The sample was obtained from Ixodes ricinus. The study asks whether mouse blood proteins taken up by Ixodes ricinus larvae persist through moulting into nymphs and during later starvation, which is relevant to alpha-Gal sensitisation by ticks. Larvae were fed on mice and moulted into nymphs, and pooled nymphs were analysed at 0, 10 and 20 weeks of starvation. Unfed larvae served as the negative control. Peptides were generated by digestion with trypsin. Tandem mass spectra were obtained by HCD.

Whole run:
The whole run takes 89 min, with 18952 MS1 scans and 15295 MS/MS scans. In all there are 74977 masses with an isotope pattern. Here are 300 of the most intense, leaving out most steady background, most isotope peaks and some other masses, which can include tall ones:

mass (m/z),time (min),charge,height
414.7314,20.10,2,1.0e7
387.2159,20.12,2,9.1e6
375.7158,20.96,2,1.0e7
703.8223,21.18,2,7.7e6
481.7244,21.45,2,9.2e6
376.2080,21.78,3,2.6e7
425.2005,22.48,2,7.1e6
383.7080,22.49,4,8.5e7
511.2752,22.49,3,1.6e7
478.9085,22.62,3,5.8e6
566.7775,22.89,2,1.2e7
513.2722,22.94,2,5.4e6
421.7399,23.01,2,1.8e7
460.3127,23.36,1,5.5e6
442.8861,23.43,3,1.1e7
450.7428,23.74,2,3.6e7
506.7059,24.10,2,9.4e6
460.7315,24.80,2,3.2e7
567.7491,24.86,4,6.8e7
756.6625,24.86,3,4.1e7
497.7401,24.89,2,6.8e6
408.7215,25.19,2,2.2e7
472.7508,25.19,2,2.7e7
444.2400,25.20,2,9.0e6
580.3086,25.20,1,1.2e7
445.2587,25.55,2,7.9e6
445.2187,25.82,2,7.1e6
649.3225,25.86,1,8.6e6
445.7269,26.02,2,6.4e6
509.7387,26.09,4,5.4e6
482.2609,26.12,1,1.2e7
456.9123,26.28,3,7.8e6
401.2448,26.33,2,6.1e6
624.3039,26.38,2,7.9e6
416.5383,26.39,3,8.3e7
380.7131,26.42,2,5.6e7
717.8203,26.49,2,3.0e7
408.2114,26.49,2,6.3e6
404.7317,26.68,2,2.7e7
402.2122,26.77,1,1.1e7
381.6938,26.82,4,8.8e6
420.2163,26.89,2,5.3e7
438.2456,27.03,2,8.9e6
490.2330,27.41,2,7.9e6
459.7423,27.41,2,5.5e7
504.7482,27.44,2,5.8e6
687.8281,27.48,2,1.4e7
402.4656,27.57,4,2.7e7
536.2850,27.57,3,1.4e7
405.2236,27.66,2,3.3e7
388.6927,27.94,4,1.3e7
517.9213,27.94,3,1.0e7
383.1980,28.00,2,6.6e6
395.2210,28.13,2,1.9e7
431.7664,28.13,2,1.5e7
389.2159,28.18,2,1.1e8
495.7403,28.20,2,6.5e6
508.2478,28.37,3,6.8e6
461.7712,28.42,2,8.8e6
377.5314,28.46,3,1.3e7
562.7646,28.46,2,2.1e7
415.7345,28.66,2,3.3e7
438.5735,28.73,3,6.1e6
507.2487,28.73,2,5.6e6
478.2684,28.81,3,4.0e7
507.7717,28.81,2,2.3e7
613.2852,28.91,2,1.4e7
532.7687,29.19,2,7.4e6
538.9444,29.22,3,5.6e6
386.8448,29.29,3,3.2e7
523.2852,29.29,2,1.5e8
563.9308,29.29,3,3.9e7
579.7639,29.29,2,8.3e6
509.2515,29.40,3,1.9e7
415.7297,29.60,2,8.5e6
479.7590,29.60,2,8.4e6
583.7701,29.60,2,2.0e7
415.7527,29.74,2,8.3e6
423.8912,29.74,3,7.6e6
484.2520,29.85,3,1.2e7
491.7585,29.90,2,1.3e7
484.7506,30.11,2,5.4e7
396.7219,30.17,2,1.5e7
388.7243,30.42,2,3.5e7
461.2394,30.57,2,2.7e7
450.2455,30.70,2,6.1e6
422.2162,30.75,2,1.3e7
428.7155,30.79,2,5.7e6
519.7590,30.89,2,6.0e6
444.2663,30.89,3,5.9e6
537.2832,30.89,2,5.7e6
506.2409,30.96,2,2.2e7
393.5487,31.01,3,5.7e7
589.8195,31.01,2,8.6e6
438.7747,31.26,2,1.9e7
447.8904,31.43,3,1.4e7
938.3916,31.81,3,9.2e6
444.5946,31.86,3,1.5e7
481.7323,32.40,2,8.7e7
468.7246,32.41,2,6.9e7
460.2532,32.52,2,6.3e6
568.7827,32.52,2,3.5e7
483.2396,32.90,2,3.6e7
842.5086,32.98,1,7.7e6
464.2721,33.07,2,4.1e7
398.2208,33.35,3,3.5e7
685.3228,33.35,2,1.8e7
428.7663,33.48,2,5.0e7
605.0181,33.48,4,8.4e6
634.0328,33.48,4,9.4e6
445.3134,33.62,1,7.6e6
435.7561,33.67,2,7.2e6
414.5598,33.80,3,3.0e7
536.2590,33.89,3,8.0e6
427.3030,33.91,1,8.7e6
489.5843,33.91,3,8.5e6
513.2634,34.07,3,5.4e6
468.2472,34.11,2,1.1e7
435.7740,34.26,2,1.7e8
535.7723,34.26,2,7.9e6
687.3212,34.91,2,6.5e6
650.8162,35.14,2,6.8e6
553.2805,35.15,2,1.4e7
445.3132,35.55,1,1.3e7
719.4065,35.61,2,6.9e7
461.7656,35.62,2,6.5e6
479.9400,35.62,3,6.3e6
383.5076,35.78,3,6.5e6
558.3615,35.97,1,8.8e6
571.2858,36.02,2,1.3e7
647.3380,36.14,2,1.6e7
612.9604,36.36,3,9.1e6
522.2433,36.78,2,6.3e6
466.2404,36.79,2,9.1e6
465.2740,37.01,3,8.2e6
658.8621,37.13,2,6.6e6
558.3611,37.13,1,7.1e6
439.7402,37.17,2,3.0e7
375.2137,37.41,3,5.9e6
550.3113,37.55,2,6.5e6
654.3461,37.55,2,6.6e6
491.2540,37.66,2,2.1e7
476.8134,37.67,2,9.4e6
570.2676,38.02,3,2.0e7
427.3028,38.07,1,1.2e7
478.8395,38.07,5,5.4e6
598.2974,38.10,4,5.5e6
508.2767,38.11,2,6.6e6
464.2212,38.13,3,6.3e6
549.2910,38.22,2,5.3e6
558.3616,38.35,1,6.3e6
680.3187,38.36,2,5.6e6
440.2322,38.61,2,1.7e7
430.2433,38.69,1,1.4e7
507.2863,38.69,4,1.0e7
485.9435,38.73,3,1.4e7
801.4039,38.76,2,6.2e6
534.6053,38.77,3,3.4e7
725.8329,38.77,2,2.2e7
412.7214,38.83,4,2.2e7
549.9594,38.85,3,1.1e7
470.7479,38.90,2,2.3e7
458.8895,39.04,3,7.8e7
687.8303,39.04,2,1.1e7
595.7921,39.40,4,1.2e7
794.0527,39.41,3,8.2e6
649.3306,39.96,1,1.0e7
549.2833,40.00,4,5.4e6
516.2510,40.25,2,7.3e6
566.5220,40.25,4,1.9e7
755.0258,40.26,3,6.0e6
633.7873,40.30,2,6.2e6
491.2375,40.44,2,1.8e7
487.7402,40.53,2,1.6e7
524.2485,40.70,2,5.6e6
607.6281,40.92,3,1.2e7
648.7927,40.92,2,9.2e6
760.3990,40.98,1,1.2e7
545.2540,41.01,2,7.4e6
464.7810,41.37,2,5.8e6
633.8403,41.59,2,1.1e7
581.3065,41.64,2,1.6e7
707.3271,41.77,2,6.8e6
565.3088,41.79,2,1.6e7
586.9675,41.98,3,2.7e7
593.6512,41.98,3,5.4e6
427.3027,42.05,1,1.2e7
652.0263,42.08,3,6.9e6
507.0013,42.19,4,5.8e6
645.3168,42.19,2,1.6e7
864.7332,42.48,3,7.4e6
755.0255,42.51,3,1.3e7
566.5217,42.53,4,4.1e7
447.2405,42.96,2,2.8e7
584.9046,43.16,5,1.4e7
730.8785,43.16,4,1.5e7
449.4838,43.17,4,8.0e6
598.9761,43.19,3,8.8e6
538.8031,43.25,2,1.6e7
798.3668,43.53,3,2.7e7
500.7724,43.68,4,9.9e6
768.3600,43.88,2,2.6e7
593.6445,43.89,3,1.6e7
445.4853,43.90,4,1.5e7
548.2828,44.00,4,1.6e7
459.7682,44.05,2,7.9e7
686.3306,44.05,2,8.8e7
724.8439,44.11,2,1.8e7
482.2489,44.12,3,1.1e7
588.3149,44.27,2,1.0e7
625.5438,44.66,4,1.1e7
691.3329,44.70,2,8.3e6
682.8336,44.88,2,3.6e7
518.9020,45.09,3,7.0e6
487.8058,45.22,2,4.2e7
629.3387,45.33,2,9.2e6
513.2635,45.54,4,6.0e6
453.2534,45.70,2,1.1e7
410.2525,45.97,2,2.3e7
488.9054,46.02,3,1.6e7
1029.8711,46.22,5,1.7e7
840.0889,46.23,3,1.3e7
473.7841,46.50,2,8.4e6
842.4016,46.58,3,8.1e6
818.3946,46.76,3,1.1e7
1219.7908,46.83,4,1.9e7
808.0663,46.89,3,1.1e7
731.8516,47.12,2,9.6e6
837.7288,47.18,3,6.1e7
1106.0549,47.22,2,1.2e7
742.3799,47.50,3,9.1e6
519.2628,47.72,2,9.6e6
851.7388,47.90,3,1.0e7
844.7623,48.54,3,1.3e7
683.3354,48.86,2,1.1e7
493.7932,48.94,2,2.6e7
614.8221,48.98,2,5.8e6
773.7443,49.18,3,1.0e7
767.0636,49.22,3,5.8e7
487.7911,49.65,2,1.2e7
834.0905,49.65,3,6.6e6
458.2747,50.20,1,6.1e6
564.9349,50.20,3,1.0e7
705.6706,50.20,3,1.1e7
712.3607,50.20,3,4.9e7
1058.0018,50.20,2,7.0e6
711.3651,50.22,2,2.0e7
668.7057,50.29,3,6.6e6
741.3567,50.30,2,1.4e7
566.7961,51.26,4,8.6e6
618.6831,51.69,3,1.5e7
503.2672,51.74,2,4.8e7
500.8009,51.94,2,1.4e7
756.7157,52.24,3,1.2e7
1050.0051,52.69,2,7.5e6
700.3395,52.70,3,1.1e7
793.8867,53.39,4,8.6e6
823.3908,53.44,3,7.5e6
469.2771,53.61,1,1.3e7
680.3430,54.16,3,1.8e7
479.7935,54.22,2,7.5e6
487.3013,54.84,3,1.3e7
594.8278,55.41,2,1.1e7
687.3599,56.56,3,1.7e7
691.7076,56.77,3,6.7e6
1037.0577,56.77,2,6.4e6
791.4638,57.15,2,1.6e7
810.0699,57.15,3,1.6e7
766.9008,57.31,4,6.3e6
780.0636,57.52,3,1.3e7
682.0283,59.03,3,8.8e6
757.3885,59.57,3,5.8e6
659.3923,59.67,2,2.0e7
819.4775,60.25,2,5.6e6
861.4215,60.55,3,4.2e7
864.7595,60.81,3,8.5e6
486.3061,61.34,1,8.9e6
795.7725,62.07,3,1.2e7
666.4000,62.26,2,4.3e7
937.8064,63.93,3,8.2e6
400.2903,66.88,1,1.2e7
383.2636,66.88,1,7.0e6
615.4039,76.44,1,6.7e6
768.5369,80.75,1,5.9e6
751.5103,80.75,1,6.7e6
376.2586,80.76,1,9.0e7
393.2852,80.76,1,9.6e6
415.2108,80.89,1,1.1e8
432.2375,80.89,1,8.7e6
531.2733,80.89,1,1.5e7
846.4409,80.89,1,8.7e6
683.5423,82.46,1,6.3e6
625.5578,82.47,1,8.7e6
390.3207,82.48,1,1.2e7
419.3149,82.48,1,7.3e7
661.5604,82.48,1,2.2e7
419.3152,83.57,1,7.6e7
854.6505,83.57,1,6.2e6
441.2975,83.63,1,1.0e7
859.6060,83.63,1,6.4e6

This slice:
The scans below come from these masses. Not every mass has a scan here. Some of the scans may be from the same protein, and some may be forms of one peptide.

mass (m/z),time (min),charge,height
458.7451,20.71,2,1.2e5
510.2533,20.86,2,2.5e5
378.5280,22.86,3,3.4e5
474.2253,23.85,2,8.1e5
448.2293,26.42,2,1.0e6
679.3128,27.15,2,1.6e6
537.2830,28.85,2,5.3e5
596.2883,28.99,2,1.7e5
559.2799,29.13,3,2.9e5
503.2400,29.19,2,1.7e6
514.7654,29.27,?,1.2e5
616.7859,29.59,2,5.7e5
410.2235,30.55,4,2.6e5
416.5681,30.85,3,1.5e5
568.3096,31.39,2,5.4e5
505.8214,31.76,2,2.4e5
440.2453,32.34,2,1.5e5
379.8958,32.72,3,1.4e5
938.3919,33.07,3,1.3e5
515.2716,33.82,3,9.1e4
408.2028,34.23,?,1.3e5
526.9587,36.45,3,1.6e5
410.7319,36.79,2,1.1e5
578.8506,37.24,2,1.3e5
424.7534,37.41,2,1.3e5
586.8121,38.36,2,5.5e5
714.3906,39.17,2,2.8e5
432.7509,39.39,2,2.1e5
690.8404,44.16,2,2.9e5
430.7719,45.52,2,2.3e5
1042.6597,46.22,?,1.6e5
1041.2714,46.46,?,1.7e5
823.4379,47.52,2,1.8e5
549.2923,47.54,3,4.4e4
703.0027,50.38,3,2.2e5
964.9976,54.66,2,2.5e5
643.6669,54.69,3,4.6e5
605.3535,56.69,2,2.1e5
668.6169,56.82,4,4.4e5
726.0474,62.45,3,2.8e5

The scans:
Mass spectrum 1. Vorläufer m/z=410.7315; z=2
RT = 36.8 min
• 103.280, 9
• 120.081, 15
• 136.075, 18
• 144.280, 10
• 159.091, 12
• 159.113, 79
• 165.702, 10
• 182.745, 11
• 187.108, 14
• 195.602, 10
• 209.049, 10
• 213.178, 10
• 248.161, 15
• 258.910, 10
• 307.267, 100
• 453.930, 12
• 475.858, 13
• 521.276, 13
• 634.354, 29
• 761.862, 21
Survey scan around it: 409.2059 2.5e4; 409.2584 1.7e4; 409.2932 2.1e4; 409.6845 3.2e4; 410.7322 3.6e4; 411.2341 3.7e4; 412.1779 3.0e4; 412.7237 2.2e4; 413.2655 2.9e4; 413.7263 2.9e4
Assignments: 248.161 y2, 521.276 y4, 634.354 y5, 187.108 b2, 159.113 a2, 159.091 imm(W)
Possible sequences:
- SVLSWTK (tentative)
From: Carboxylic ester hydrolase (A0A131Y139), if the peptide is right

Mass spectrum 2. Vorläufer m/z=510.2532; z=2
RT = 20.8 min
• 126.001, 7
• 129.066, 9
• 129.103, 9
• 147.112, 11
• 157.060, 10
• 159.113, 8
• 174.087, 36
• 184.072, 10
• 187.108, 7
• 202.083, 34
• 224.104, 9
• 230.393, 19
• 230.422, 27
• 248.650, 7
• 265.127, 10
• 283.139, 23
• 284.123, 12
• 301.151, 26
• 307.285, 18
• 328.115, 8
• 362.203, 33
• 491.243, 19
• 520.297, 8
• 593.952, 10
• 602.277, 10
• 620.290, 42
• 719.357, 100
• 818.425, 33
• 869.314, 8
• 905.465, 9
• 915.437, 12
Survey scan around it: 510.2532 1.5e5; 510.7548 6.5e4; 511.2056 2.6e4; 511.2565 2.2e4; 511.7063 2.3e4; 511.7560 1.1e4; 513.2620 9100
Assignments: 147.112 y1, 362.203 y3, 491.243 y4, 620.290 y5, 719.357 y6, 818.425 y7, 905.465 y8, 202.083 b2, 301.151 b3, 129.103 y1-H2O, 602.277 y5-H2O, 184.072 b2-H2O, 283.139 b3-H2O, 284.123 b3-NH3, 174.087 a2, 159.113 int(SV-CO), 187.108 int(SV)
Possible sequences:
- NSVVEESQK (firm)
From: 14-3-3 protein zeta (V5HMU2)

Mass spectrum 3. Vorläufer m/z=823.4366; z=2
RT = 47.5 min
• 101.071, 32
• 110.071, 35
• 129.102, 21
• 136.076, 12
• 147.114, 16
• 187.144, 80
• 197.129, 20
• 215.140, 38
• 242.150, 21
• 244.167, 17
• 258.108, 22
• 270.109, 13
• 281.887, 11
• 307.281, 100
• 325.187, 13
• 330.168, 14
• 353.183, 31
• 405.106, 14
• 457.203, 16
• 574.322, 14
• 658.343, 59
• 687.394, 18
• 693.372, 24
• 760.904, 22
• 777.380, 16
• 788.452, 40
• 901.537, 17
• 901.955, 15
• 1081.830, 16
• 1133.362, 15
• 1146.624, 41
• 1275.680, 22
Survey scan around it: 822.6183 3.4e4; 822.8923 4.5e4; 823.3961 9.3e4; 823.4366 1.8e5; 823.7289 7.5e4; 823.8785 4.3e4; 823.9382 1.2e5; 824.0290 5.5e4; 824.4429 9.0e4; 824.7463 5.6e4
Assignments: 147.114 y1, 574.322 y5, 687.394 y6, 788.452 y7, 901.537 y8, 1146.624 y11, 1275.680 y12, 129.102 y1-H2O, 693.372 y13-H2O 2+, 353.183 b3-H2O, 215.140 a2, 101.071 imm(Q)
Possible sequences:
- ELQEGSTLTLQDALK (firm)
From: 3-hydroxyisobutyryl-CoA hydrolase, mitochondrial (A0A0K8RD97)

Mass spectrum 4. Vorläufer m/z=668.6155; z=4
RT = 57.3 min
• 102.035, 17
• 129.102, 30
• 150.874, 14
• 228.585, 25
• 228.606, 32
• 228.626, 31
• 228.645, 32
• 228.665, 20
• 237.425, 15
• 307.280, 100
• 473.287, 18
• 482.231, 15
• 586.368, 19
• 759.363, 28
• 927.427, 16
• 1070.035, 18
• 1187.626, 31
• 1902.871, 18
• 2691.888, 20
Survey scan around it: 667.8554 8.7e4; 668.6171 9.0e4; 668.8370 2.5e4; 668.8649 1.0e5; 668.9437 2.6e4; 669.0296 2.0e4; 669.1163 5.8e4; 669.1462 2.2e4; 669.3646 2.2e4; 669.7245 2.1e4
Assignments: 473.287 y4, 586.368 y5, 1187.626 y10, 759.363 b7
Possible sequences:
- KPDVDGFLVGGASLKPEFVEIINAR (tentative)
From: Triosephosphate isomerase (A0A0K8RFH3), if the peptide is right

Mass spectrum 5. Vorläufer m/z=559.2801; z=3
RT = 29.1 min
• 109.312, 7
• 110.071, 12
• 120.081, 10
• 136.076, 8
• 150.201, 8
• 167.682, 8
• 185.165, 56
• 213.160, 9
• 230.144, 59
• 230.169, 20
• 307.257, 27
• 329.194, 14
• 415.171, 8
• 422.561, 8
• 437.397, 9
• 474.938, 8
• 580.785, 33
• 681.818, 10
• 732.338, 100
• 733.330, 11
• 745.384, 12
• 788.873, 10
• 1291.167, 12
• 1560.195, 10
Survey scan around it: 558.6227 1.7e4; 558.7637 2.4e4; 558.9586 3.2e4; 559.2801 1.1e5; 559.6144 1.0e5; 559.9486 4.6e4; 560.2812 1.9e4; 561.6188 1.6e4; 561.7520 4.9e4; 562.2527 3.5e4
Assignments: 329.194 y3, 745.384 y7, 580.785 y11 2+, 681.818 y13 2+, 732.338 y14 2+, 788.873 y15 2+, 213.160 b2, 185.165 a2
Possible sequences:
- VITSDGRSDISSEGPR (good)
From: Putative 16 kDa thioredoxion (A0A0K8RA69)

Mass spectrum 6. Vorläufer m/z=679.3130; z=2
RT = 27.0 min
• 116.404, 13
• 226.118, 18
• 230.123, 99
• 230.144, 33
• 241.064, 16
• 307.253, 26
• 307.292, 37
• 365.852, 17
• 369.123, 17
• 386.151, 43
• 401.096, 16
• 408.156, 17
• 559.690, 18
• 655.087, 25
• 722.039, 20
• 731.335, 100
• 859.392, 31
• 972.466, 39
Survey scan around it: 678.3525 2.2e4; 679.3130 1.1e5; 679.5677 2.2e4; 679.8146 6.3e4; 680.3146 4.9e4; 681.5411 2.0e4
Assignments: 731.335 y6, 859.392 y7, 972.466 y8, 386.151 b3, 369.123 b3-NH3
Possible sequences:
- C[Carbamidomethyl]PQLQPSENER (good)
From: Putative secreted protein (A0A090X9B3)

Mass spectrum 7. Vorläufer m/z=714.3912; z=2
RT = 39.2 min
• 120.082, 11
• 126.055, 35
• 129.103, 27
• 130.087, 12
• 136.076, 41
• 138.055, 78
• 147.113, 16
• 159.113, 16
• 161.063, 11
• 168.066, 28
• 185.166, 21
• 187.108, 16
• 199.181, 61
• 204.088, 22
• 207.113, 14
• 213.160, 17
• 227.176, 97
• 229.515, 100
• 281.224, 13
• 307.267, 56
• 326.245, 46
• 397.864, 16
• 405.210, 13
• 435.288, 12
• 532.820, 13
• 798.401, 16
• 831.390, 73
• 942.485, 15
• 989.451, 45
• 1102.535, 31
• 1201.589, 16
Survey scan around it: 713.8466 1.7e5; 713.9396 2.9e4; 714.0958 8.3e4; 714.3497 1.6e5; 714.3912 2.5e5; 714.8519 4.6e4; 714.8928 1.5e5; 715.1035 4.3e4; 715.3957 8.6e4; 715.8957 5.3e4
Assignments: 147.113 y1, 405.210 y5, 831.390 y9, 989.451 y11, 1102.535 y12, 1201.589 y13, 227.176 b2, 326.245 b3, 129.103 y1-H2O, 130.087 y1-NH3, 187.108 y2-NH3, 199.181 a2, 185.166 int(IV-CO), 213.160 int(IV)
Possible sequences:
- IIVLGTPAEESGGGK (good)
From: Peptidase M20 domain-containing protein 2 (A0A131XVD3)

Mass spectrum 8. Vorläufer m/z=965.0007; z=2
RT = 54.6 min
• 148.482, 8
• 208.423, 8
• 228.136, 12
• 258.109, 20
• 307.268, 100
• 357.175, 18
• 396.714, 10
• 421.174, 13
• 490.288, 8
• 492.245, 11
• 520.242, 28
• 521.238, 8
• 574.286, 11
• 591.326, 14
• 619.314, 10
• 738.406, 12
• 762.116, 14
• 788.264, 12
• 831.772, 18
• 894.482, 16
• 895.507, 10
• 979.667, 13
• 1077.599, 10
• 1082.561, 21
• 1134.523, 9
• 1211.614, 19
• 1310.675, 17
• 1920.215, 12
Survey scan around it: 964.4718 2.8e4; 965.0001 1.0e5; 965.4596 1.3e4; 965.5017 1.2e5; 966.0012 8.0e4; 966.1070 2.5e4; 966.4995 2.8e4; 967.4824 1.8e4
Assignments: 490.288 y4, 591.326 y5, 738.406 y6, 894.482 y8, 1082.561 y10, 1211.614 y11, 1310.675 y12, 228.136 b3, 357.175 b4, 520.242 b5, 619.314 b6, 492.245 a5, 258.109 int(GAE), 421.174 int(GAEY)
Possible sequences:
- VGAEYVVESTGVFTTLEK (firm)
From: Glyceraldehyde-3-phosphate dehydrogenase (A0A0K8REQ0)

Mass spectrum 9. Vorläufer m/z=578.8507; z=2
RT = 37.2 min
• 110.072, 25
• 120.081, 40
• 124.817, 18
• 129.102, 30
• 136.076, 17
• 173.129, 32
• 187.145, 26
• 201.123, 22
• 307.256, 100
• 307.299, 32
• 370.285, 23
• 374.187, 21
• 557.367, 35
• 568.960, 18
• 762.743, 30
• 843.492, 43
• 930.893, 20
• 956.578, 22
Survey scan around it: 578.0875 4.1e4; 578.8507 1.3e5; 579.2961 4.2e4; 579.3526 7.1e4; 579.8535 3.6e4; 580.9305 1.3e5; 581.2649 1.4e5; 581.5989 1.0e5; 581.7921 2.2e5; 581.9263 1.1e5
Assignments: 557.367 y5, 843.492 y8, 956.578 y9, 201.123 b2, 129.102 y1-H2O, 173.129 a2
Possible sequences:
- VTLGTQPTVLK (good)
From: DNA damage-binding protein 1 (A0A131XUS2)

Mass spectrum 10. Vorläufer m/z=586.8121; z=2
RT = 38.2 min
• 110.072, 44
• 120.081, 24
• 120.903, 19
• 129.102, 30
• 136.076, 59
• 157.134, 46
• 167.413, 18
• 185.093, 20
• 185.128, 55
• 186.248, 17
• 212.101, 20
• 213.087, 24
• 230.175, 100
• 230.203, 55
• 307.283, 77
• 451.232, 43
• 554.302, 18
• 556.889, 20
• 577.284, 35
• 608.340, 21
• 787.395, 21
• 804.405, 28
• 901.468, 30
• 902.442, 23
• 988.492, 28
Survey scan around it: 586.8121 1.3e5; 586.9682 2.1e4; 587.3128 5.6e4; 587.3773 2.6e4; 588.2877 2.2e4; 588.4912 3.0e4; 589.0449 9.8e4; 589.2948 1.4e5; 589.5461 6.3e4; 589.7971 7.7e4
Assignments: 577.284 y5, 804.405 y7, 901.468 y8, 451.232 y8 2+, 988.492 y9, 185.128 b2, 129.102 y1-H2O, 157.134 a2
Possible sequences:
- LASPNISDIDK (good)
From: 3-hydroxyisobutyryl-CoA hydrolase, mitochondrial (A0A0K8RD97)

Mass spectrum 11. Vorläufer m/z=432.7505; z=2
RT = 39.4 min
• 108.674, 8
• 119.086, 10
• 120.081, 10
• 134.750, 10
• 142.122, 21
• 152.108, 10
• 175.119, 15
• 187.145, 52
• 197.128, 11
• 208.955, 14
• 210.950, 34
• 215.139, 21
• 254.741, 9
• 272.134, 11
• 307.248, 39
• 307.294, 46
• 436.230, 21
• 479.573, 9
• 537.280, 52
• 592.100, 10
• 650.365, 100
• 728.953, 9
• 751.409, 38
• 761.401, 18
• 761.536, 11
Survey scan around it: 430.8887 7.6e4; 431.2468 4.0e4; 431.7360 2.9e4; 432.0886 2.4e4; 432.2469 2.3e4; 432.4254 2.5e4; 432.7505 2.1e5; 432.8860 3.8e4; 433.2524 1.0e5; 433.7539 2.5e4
Assignments: 175.119 y1, 436.230 y3, 537.280 y4, 650.365 y5, 751.409 y6, 215.139 b2, 272.134 y2-NH3, 197.128 b2-H2O, 187.145 a2, 120.081 imm(F)
Possible sequences:
- LTLTFNR (firm)
From: F-ATPase gamma subunit (A0A0K8RQ45)

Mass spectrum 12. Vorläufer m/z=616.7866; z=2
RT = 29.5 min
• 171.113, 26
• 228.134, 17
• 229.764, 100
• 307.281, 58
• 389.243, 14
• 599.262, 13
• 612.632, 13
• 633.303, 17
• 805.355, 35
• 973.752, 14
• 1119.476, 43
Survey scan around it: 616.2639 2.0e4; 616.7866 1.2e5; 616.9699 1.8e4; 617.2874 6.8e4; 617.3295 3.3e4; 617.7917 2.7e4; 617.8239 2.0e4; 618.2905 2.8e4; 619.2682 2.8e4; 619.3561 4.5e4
Assignments: 389.243 y3, 633.303 y5, 805.355 y7, 1119.476 y11, 171.113 b2, 228.134 b3
Possible sequences:
- IGGAEGDDELEK (firm)
From: Phosphoserine aminotransferase (A0A131Y3N3)

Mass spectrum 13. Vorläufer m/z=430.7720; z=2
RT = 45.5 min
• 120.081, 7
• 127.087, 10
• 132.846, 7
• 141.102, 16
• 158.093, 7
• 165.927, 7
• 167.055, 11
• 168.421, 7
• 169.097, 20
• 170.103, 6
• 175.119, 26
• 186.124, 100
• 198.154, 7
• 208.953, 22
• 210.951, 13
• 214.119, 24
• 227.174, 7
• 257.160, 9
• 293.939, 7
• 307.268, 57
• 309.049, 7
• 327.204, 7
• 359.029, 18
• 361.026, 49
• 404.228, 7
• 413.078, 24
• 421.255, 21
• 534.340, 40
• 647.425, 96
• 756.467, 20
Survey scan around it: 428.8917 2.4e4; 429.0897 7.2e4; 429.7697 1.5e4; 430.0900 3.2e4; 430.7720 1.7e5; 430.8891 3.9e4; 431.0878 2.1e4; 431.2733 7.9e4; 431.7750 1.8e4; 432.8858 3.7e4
Assignments: 175.119 y1, 421.255 y3, 534.340 y4, 647.425 y5, 214.119 b2, 327.204 b3, 158.093 y1-NH3, 257.160 y2-NH3, 404.228 y3-NH3, 186.124 a2, 227.174 int(LL), 120.081 imm(F)
Possible sequences:
- NVLLFVR (good)
From: Uridine diphosphate glucose pyrophosphatase NUDT14 (V5IJB8)

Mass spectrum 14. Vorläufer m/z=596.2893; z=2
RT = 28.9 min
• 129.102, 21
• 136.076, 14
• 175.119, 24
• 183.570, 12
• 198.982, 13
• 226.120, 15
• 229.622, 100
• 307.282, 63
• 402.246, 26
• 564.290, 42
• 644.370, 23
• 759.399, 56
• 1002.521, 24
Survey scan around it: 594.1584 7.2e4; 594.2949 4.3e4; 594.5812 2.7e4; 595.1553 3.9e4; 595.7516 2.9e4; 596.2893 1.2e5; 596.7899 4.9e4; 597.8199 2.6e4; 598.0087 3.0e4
Assignments: 175.119 y1, 402.246 y3, 644.370 y5, 759.399 y6, 1002.521 y8, 564.290 prec-CH4SO 2+
Possible sequences:
- [Acetyl]-M[Oxidation]DKDELVQR (good)
From: 14-3-3 protein zeta (V5HMU2)

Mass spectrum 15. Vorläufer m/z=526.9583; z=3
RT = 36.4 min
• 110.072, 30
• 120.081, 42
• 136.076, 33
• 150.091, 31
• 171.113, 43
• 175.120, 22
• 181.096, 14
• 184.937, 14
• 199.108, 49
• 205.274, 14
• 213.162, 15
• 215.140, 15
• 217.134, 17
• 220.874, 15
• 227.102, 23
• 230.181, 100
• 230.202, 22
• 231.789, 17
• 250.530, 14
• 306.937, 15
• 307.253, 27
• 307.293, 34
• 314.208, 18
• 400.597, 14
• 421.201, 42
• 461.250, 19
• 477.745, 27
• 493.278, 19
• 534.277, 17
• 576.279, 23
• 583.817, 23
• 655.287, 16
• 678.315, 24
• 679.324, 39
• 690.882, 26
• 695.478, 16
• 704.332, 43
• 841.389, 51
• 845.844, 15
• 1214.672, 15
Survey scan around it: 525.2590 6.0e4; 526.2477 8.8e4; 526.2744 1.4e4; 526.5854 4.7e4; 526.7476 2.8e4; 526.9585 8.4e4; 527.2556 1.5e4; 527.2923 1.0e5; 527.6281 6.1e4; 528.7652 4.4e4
Assignments: 175.120 y1, 461.250 y4, 576.279 y5, 704.332 y6, 841.389 y7, 421.201 y7 2+, 477.745 y8 2+, 534.277 y9 2+, 583.817 y10 2+, 690.882 y12 2+, 493.278 y13 3+, 199.108 b2, 181.096 b2-H2O, 171.113 a2, 213.162 int(IV), 215.140 int(TI), 314.208 int(TIV), 110.072 imm(H)
Possible sequences:
- TPTIVLLHQDSQAR (firm)
From: DNA damage-binding protein 1 (A0A131XUS2)

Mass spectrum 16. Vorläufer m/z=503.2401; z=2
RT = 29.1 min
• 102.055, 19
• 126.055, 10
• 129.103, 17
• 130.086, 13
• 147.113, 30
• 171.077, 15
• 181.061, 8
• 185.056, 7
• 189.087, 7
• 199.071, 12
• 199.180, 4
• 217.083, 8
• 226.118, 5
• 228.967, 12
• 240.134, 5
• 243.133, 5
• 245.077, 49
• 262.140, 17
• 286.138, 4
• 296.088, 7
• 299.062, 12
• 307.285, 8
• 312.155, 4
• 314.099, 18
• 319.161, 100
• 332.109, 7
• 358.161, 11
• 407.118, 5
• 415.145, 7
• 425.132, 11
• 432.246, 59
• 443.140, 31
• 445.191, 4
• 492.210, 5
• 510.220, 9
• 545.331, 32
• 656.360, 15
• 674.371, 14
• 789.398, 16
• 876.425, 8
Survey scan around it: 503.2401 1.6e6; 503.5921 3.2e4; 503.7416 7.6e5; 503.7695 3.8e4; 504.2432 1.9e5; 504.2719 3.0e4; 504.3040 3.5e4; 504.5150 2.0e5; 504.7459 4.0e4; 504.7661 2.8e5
Assignments: 147.113 y1, 262.140 y2, 319.161 y3, 432.246 y4, 545.331 y5, 674.371 y6, 789.398 y7, 876.425 y8, 217.083 b2, 332.109 b3, 129.103 y1-H2O, 130.086 y1-NH3, 656.360 y6-H2O, 199.071 b2-H2O, 314.099 b3-H2O, 443.140 b4-H2O, 102.055 a1, 189.087 a2, 243.133 int(EL), 245.077 int(DE), 286.138 int(IGD), 358.161 int(DEL), 445.191 int(SDEL)
Possible sequences:
- ESDELIGDK (firm)
From: Triosephosphate isomerase (A0A0K8RFH3)

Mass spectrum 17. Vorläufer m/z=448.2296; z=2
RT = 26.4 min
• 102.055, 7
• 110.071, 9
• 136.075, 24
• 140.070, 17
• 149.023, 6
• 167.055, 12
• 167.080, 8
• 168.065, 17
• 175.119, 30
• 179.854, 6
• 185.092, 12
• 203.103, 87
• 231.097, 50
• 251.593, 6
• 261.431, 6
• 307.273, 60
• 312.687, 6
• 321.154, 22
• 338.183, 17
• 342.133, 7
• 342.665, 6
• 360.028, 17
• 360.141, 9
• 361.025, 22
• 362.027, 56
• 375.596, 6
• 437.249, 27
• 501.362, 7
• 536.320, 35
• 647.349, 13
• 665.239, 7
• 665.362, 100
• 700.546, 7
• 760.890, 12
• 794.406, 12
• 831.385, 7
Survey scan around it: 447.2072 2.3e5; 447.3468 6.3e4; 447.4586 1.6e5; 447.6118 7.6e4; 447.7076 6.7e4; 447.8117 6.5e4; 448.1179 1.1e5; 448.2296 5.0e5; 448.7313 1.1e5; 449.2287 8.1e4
Assignments: 175.119 y1, 338.183 y2, 437.249 y3, 536.320 y4, 665.362 y5, 794.406 y6, 231.097 b2, 360.141 b3, 321.154 y2-NH3, 647.349 y5-H2O, 342.133 b3-H2O, 203.103 a2, 102.055 imm(E), 136.075 imm(Y)
Possible sequences:
- TEEVVYR (firm)
From: Triosephosphate isomerase (A0A0K8RFH3)

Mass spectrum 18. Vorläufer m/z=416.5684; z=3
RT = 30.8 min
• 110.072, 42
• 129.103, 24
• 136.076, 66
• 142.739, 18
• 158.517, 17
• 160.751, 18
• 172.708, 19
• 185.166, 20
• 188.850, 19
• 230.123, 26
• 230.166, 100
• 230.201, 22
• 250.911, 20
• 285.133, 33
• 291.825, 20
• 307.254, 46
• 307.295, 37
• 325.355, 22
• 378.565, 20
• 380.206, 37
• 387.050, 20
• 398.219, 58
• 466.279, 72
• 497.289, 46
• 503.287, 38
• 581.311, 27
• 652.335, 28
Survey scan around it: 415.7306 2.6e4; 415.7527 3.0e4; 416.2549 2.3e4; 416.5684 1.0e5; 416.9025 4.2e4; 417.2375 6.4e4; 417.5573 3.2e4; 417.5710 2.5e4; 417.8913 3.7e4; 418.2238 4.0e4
Assignments: 466.279 y3, 581.311 y4, 652.335 y5, 285.133 b2, 398.219 b3, 497.289 b4, 129.103 y1-H2O, 380.206 b3-H2O, 110.072 imm(H), 136.076 imm(Y)
Possible sequences:
- HFIVVADYRK (firm)
From: Ribose-5-phosphate isomerase (A0A131Y063)

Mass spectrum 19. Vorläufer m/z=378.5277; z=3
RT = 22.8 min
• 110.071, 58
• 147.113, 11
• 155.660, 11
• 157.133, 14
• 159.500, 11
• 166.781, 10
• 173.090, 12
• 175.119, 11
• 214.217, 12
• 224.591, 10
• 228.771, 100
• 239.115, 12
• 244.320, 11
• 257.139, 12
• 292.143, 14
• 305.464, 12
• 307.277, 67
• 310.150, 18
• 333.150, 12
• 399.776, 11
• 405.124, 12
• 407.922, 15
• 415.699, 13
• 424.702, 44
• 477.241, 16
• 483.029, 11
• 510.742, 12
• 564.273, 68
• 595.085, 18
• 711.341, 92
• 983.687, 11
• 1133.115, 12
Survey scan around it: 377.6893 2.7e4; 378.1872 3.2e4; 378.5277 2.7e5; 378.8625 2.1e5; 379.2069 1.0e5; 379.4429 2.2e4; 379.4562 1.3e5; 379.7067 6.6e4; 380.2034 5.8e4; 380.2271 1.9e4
Assignments: 175.119 y1, 477.241 y4, 564.273 y5, 711.341 y6, 424.702 y7 2+, 510.742 y9 2+, 415.699 y7-H2O 2+, 157.133 a2, 173.090 int(AT), 239.115 int(TH), 310.150 int(ATH), 110.071 imm(H)
Possible sequences:
- IATHFSSSQR (firm)
From: 3-hydroxyisobutyryl-CoA hydrolase, mitochondrial (A0A0K8RD97)

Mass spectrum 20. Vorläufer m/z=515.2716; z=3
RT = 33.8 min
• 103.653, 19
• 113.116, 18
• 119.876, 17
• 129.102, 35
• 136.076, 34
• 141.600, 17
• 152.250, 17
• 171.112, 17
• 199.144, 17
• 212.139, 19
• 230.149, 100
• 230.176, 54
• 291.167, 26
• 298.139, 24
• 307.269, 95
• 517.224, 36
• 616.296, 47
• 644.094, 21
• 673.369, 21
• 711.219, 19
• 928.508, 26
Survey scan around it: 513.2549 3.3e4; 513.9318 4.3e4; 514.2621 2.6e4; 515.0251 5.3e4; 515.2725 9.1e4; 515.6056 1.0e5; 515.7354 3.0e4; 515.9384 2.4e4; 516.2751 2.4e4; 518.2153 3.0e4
Assignments: 291.167 y3, 928.508 y9, 517.224 b5, 616.296 b6, 129.102 y1-H2O
Possible sequences:
- KDGSEVPAEQVLSGK (tentative)
From: Putative 16 kDa thioredoxion (A0A0K8RA69), if the peptide is right

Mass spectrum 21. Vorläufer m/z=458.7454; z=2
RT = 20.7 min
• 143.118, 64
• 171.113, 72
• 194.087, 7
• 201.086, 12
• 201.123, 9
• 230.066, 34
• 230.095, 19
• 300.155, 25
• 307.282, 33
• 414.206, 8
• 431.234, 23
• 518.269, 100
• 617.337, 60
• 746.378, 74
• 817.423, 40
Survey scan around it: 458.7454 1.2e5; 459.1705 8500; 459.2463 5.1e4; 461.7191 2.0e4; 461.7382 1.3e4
Assignments: 431.234 y4, 518.269 y5, 617.337 y6, 746.378 y7, 817.423 y8, 171.113 b2, 300.155 b3, 414.206 y4-NH3, 143.118 a2, 201.086 int(AE)
Possible sequences:
- VAEVSGQAR (firm)
From: Nicotinate-nucleotide pyrophosphorylase [carboxylating] (A0A131Y160)

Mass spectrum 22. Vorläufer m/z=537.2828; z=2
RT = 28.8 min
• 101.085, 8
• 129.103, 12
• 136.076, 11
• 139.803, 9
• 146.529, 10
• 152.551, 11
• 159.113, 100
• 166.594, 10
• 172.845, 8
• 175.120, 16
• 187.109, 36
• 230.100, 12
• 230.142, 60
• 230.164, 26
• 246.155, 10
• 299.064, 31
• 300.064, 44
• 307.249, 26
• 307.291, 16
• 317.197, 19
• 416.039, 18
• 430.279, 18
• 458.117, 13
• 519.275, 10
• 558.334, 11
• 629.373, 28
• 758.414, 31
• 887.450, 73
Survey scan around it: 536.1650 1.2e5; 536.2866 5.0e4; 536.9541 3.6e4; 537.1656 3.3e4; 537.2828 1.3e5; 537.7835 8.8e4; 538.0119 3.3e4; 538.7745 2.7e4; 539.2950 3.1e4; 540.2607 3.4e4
Assignments: 175.120 y1, 246.155 y2, 317.197 y3, 430.279 y4, 558.334 y5, 629.373 y6, 758.414 y7, 887.450 y8, 187.109 b2, 159.113 a2
Possible sequences:
- SVEEAQLAAR (firm)
From: Nicotinate-nucleotide pyrophosphorylase [carboxylating] (A0A131Y160)

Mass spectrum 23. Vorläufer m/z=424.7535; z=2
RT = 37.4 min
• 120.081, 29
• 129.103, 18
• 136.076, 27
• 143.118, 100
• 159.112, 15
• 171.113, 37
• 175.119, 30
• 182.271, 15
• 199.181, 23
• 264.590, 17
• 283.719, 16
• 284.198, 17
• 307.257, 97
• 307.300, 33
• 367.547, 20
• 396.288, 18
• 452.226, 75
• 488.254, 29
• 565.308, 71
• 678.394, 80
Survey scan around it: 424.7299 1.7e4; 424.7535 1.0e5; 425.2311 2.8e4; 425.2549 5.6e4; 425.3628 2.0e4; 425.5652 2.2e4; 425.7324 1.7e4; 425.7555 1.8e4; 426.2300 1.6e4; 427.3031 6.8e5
Assignments: 175.119 y1, 452.226 y3, 565.308 y4, 678.394 y5, 171.113 b2, 284.198 b3, 143.118 a2, 136.076 imm(Y)
Possible sequences:
- GILLYNR (good)
From: F-ATPase gamma subunit (A0A0K8RQ45)

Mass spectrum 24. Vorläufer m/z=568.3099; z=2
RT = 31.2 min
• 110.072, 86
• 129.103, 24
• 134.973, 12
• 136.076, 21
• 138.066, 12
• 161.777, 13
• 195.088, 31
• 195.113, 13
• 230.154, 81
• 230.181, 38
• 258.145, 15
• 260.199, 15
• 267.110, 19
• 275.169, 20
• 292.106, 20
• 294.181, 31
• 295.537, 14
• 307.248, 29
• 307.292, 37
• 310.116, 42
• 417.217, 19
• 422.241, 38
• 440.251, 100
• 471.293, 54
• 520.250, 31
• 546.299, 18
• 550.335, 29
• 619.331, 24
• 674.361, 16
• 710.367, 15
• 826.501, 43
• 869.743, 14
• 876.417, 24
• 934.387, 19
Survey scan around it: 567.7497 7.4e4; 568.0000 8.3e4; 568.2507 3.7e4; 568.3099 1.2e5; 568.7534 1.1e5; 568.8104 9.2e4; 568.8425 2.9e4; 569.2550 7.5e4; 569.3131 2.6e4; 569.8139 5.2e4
Assignments: 260.199 y2, 826.501 y7, 195.088 b2, 310.116 b3, 520.250 b5, 619.331 b6, 876.417 b8, 129.103 y1-H2O, 292.106 b3-H2O, 110.072 imm(H)
Possible sequences:
- HGDPLVQELK (firm)
From: Putative 16 kDa thioredoxion (A0A0K8RA69)

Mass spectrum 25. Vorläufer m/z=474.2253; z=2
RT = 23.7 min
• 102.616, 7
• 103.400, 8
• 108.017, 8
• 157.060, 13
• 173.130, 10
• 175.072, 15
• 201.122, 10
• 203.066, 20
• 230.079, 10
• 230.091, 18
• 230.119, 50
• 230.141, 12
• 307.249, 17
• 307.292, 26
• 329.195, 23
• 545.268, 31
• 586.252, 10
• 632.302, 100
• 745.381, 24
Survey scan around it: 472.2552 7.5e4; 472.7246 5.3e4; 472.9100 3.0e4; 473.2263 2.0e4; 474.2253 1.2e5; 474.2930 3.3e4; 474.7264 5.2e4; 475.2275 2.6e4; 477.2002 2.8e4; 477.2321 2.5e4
Assignments: 329.195 y3, 545.268 y5, 632.302 y6, 745.381 y7, 203.066 b2, 175.072 a2, 173.130 int(IS-CO), 201.122 int(IS)
Possible sequences:
- SDISSEGPR (firm)
From: Putative 16 kDa thioredoxion (A0A0K8RA69)

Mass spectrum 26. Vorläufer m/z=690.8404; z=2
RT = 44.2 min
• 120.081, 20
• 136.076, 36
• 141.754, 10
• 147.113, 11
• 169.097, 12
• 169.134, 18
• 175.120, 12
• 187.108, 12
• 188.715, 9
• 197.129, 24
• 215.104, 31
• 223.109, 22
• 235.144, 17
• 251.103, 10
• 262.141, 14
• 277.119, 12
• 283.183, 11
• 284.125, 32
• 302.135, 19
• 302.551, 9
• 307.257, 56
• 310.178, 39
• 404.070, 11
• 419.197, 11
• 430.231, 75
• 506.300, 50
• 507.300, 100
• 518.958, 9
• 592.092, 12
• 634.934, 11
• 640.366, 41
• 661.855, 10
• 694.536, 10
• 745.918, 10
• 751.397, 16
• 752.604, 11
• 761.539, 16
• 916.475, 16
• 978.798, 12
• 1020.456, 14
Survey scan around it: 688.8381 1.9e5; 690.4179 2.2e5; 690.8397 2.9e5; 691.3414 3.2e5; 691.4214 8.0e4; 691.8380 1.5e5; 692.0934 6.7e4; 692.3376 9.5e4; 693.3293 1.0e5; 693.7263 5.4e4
Assignments: 147.113 y1, 262.141 y2, 430.231 y4, 640.366 y6, 916.475 y8, 215.104 b2, 302.135 b3, 751.397 y7-H2O, 284.125 b3-H2O, 187.108 a2, 120.081 imm(F), 136.076 imm(Y)
Possible sequences:
- VDSYFEPLPADK (good)
From: 3-hydroxyisobutyryl-CoA hydrolase, mitochondrial (A0A0K8RD97)

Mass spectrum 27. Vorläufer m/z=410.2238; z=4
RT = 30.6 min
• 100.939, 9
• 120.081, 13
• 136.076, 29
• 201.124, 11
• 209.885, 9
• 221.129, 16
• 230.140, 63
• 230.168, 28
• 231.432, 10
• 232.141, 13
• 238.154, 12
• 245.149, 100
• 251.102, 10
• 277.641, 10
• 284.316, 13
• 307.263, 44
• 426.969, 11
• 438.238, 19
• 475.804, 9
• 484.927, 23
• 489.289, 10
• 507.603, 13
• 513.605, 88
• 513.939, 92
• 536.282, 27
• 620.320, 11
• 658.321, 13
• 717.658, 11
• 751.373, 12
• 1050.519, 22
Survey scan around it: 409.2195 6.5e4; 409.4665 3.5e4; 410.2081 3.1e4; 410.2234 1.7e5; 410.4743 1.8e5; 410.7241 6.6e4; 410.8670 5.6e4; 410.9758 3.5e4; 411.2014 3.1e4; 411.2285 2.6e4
Assignments: nothing assigned
Possible sequences: unassigned

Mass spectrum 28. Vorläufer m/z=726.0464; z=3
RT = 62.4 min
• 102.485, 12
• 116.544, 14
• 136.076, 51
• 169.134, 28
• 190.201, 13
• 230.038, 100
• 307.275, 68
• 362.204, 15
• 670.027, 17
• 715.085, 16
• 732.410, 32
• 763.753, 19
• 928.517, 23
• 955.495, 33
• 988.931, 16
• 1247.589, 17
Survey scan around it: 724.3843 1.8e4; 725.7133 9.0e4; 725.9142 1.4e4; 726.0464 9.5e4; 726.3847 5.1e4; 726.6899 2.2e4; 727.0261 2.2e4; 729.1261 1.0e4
Assignments: 362.204 y4, 732.410 y7, 928.517 y9, 955.495 b8, 1247.589 b10, 136.076 imm(Y)
Possible sequences:
- DWDRVVLAYEPVWAIGTGK picked at isotope +1 (tentative)
From: Triosephosphate isomerase (A0A0K8RFH3), if the peptide is right

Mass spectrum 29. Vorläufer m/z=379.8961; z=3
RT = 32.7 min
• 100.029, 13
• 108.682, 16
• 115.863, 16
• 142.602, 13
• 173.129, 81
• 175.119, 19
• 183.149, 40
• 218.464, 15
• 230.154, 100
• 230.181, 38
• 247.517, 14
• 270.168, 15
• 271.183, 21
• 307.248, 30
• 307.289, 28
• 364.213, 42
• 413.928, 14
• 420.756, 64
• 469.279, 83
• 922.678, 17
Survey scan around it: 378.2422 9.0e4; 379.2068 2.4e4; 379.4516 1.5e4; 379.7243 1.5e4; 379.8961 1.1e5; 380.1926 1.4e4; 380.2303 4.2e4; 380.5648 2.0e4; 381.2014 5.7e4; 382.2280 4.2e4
Assignments: 175.119 y1, 271.183 y4 2+, 364.213 y6 2+, 420.756 y7 2+, 469.279 y8 2+, 173.129 a2
Possible sequences:
- TVPLGELPRR (good)
From: DNA damage-binding protein 1 (A0A131XUS2)

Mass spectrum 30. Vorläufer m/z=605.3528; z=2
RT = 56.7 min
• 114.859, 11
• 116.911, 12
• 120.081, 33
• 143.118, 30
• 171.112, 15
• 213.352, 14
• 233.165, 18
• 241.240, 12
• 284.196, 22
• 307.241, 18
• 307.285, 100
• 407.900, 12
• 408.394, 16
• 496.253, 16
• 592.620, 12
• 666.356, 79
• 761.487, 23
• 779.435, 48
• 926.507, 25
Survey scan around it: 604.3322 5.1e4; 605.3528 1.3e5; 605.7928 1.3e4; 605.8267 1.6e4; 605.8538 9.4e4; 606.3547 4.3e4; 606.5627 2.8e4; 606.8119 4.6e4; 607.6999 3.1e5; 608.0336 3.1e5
Assignments: 496.253 y4, 666.356 y6, 779.435 y7, 926.507 y8, 171.112 b2, 284.196 b3, 143.118 a2, 120.081 imm(F)
Possible sequences:
- LGLFLGLTGYR (firm)
From: 3-hydroxyisobutyryl-CoA hydrolase, mitochondrial (A0A0K8RD97)

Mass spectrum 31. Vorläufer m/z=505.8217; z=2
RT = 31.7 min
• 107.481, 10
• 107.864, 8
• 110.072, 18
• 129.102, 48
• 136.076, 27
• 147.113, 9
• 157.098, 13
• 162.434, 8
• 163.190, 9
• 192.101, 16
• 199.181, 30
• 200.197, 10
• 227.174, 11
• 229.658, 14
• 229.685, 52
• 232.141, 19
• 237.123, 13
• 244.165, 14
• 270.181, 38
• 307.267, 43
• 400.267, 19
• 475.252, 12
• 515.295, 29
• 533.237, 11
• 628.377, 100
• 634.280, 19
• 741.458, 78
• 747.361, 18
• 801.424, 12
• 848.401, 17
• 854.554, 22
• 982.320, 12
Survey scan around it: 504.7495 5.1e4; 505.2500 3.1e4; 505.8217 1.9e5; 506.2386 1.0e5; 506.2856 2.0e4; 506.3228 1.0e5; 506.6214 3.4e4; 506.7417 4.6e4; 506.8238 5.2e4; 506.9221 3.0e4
Assignments: 147.113 y1, 244.165 y2, 400.267 y3, 515.295 y4, 628.377 y5, 741.458 y6, 854.554 y7, 157.098 b2, 270.181 b3, 129.102 a2, 199.181 int(II-CO), 227.174 int(II)
Possible sequences:
- GVIILDRPK (firm)
From: 3-hydroxyisobutyryl-CoA hydrolase, mitochondrial (A0A0K8RD97)

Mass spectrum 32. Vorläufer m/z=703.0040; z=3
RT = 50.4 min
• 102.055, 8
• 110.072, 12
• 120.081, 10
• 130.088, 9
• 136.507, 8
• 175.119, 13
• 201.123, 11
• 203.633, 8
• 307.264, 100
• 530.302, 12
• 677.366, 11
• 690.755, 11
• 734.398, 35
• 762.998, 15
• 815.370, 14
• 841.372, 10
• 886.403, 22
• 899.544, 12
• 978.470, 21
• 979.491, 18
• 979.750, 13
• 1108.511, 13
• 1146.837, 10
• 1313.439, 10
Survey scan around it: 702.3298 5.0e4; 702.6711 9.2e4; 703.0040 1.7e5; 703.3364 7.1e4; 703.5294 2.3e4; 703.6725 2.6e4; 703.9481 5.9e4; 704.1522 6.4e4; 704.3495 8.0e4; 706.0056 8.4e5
Assignments: 175.119 y1, 530.302 y4, 677.366 y5, 734.398 y6, 978.470 y8, 815.370 b7, 886.403 b8, 102.055 imm(E), 110.072 imm(H), 120.081 imm(F)
Possible sequences:
- AHDYLSQALEDEGFQVQR picked at isotope +1 (good)
From: Peptidase M20 domain-containing protein 2 (A0A131XVD3)

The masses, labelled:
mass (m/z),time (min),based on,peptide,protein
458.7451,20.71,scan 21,VAEVSGQAR,Nicotinate-nucleotide pyrophosphorylase [carboxylating] (A0A131Y160)
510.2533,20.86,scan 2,NSVVEESQK,14-3-3 protein zeta (V5HMU2)
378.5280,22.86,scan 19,IATHFSSSQR,"3-hydroxyisobutyryl-CoA hydrolase, mitochondrial (A0A0K8RD97)"
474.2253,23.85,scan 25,SDISSEGPR,Putative 16 kDa thioredoxion (A0A0K8RA69)
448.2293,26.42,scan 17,TEEVVYR,Triosephosphate isomerase (A0A0K8RFH3)
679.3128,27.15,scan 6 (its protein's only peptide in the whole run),C[Carbamidomethyl]PQLQPSENER,Putative secreted protein (A0A090X9B3) (rests on one peptide)
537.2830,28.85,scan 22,SVEEAQLAAR,Nicotinate-nucleotide pyrophosphorylase [carboxylating] (A0A131Y160)
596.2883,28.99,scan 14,[Acetyl]-M[Oxidation]DKDELVQR,14-3-3 protein zeta (V5HMU2)
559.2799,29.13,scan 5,VITSDGRSDISSEGPR,Putative 16 kDa thioredoxion (A0A0K8RA69)
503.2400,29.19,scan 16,ESDELIGDK,Triosephosphate isomerase (A0A0K8RFH3)
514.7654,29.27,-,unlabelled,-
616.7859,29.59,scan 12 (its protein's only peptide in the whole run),IGGAEGDDELEK,Phosphoserine aminotransferase (A0A131Y3N3) (rests on one peptide)
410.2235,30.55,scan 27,unlabelled,-
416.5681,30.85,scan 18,HFIVVADYRK,Ribose-5-phosphate isomerase (A0A131Y063)
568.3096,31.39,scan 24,HGDPLVQELK,Putative 16 kDa thioredoxion (A0A0K8RA69)
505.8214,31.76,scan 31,GVIILDRPK,"3-hydroxyisobutyryl-CoA hydrolase, mitochondrial (A0A0K8RD97)"
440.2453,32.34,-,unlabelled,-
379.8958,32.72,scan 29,TVPLGELPRR,DNA damage-binding protein 1 (A0A131XUS2)
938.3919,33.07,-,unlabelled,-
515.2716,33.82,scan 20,KDGSEVPAEQVLSGK (uncertain),"Putative 16 kDa thioredoxion (A0A0K8RA69), if the peptide is right"
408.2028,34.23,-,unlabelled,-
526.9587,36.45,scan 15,TPTIVLLHQDSQAR,DNA damage-binding protein 1 (A0A131XUS2)
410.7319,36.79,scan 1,SVLSWTK (uncertain),"Carboxylic ester hydrolase (A0A131Y139), if the peptide is right"
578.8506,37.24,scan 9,VTLGTQPTVLK,DNA damage-binding protein 1 (A0A131XUS2)
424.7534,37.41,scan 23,GILLYNR,F-ATPase gamma subunit (A0A0K8RQ45)
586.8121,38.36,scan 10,LASPNISDIDK,"3-hydroxyisobutyryl-CoA hydrolase, mitochondrial (A0A0K8RD97)"
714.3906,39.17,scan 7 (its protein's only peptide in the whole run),IIVLGTPAEESGGGK,Peptidase M20 domain-containing protein 2 (A0A131XVD3) (rests on one peptide)
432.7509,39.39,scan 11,LTLTFNR,F-ATPase gamma subunit (A0A0K8RQ45)
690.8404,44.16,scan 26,VDSYFEPLPADK,"3-hydroxyisobutyryl-CoA hydrolase, mitochondrial (A0A0K8RD97)"
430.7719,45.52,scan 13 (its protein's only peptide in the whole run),NVLLFVR,Uridine diphosphate glucose pyrophosphatase NUDT14 (V5IJB8) (rests on one peptide)
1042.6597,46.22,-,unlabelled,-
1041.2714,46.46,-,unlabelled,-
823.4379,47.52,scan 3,ELQEGSTLTLQDALK,"3-hydroxyisobutyryl-CoA hydrolase, mitochondrial (A0A0K8RD97)"
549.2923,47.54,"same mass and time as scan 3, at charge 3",ELQEGSTLTLQDALK,"3-hydroxyisobutyryl-CoA hydrolase, mitochondrial (A0A0K8RD97)"
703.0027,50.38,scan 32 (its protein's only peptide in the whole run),AHDYLSQALEDEGFQVQR picked at isotope +1,Peptidase M20 domain-containing protein 2 (A0A131XVD3) (rests on one peptide)
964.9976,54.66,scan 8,VGAEYVVESTGVFTTLEK,Glyceraldehyde-3-phosphate dehydrogenase (A0A0K8REQ0)
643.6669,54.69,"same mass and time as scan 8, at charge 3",VGAEYVVESTGVFTTLEK,Glyceraldehyde-3-phosphate dehydrogenase (A0A0K8REQ0)
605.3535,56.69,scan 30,LGLFLGLTGYR,"3-hydroxyisobutyryl-CoA hydrolase, mitochondrial (A0A0K8RD97)"
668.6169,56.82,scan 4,KPDVDGFLVGGASLKPEFVEIINAR (uncertain),"Triosephosphate isomerase (A0A0K8RFH3), if the peptide is right"
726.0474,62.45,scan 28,DWDRVVLAYEPVWAIGTGK picked at isotope +1 (uncertain),"Triosephosphate isomerase (A0A0K8RFH3), if the peptide is right"

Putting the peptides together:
- Scans 2 and 14: 2 peptides of 14-3-3 protein zeta (V5HMU2). These scans cover residues 1-9 and 139-147 of its 245 residues.
- Scans 3, 10, 19, 26, 30 and 31: 6 peptides of 3-hydroxyisobutyryl-CoA hydrolase, mitochondrial (A0A0K8RD97). These scans cover residues 49-57, 194-204, 215-224, 235-245, 316-330 and 375-386 of its 390 residues.
- Scans 5, 24 and 25: 3 peptides of Putative 16 kDa thioredoxion (A0A0K8RA69). These scans cover residues 92-101 and 121-136 of its 145 residues. Scan 20 may belong here too.
- Scans 7 and 32: 2 peptides of Peptidase M20 domain-containing protein 2 (A0A131XVD3). These scans cover residues 40-57 and 124-138 of its 400 residues.
- Scans 9, 15 and 29: 3 peptides of DNA damage-binding protein 1 (A0A131XUS2). These scans cover residues 177-190, 631-641 and 716-725 of its 1143 residues.
- Scans 11 and 23: 2 peptides of F-ATPase gamma subunit (A0A0K8RQ45). These scans cover residues 204-210 and 292-298 of its 318 residues.
- Scans 16 and 17: 2 peptides of Triosephosphate isomerase (A0A0K8RFH3). These scans cover residues 104-112 and 139-145 of its 248 residues. Scans 4 and 28 may belong here too.
- Scans 21 and 22: 2 peptides of Nicotinate-nucleotide pyrophosphorylase [carboxylating] (A0A131Y160). These scans cover residues 83-91 and 200-209 of its 290 residues.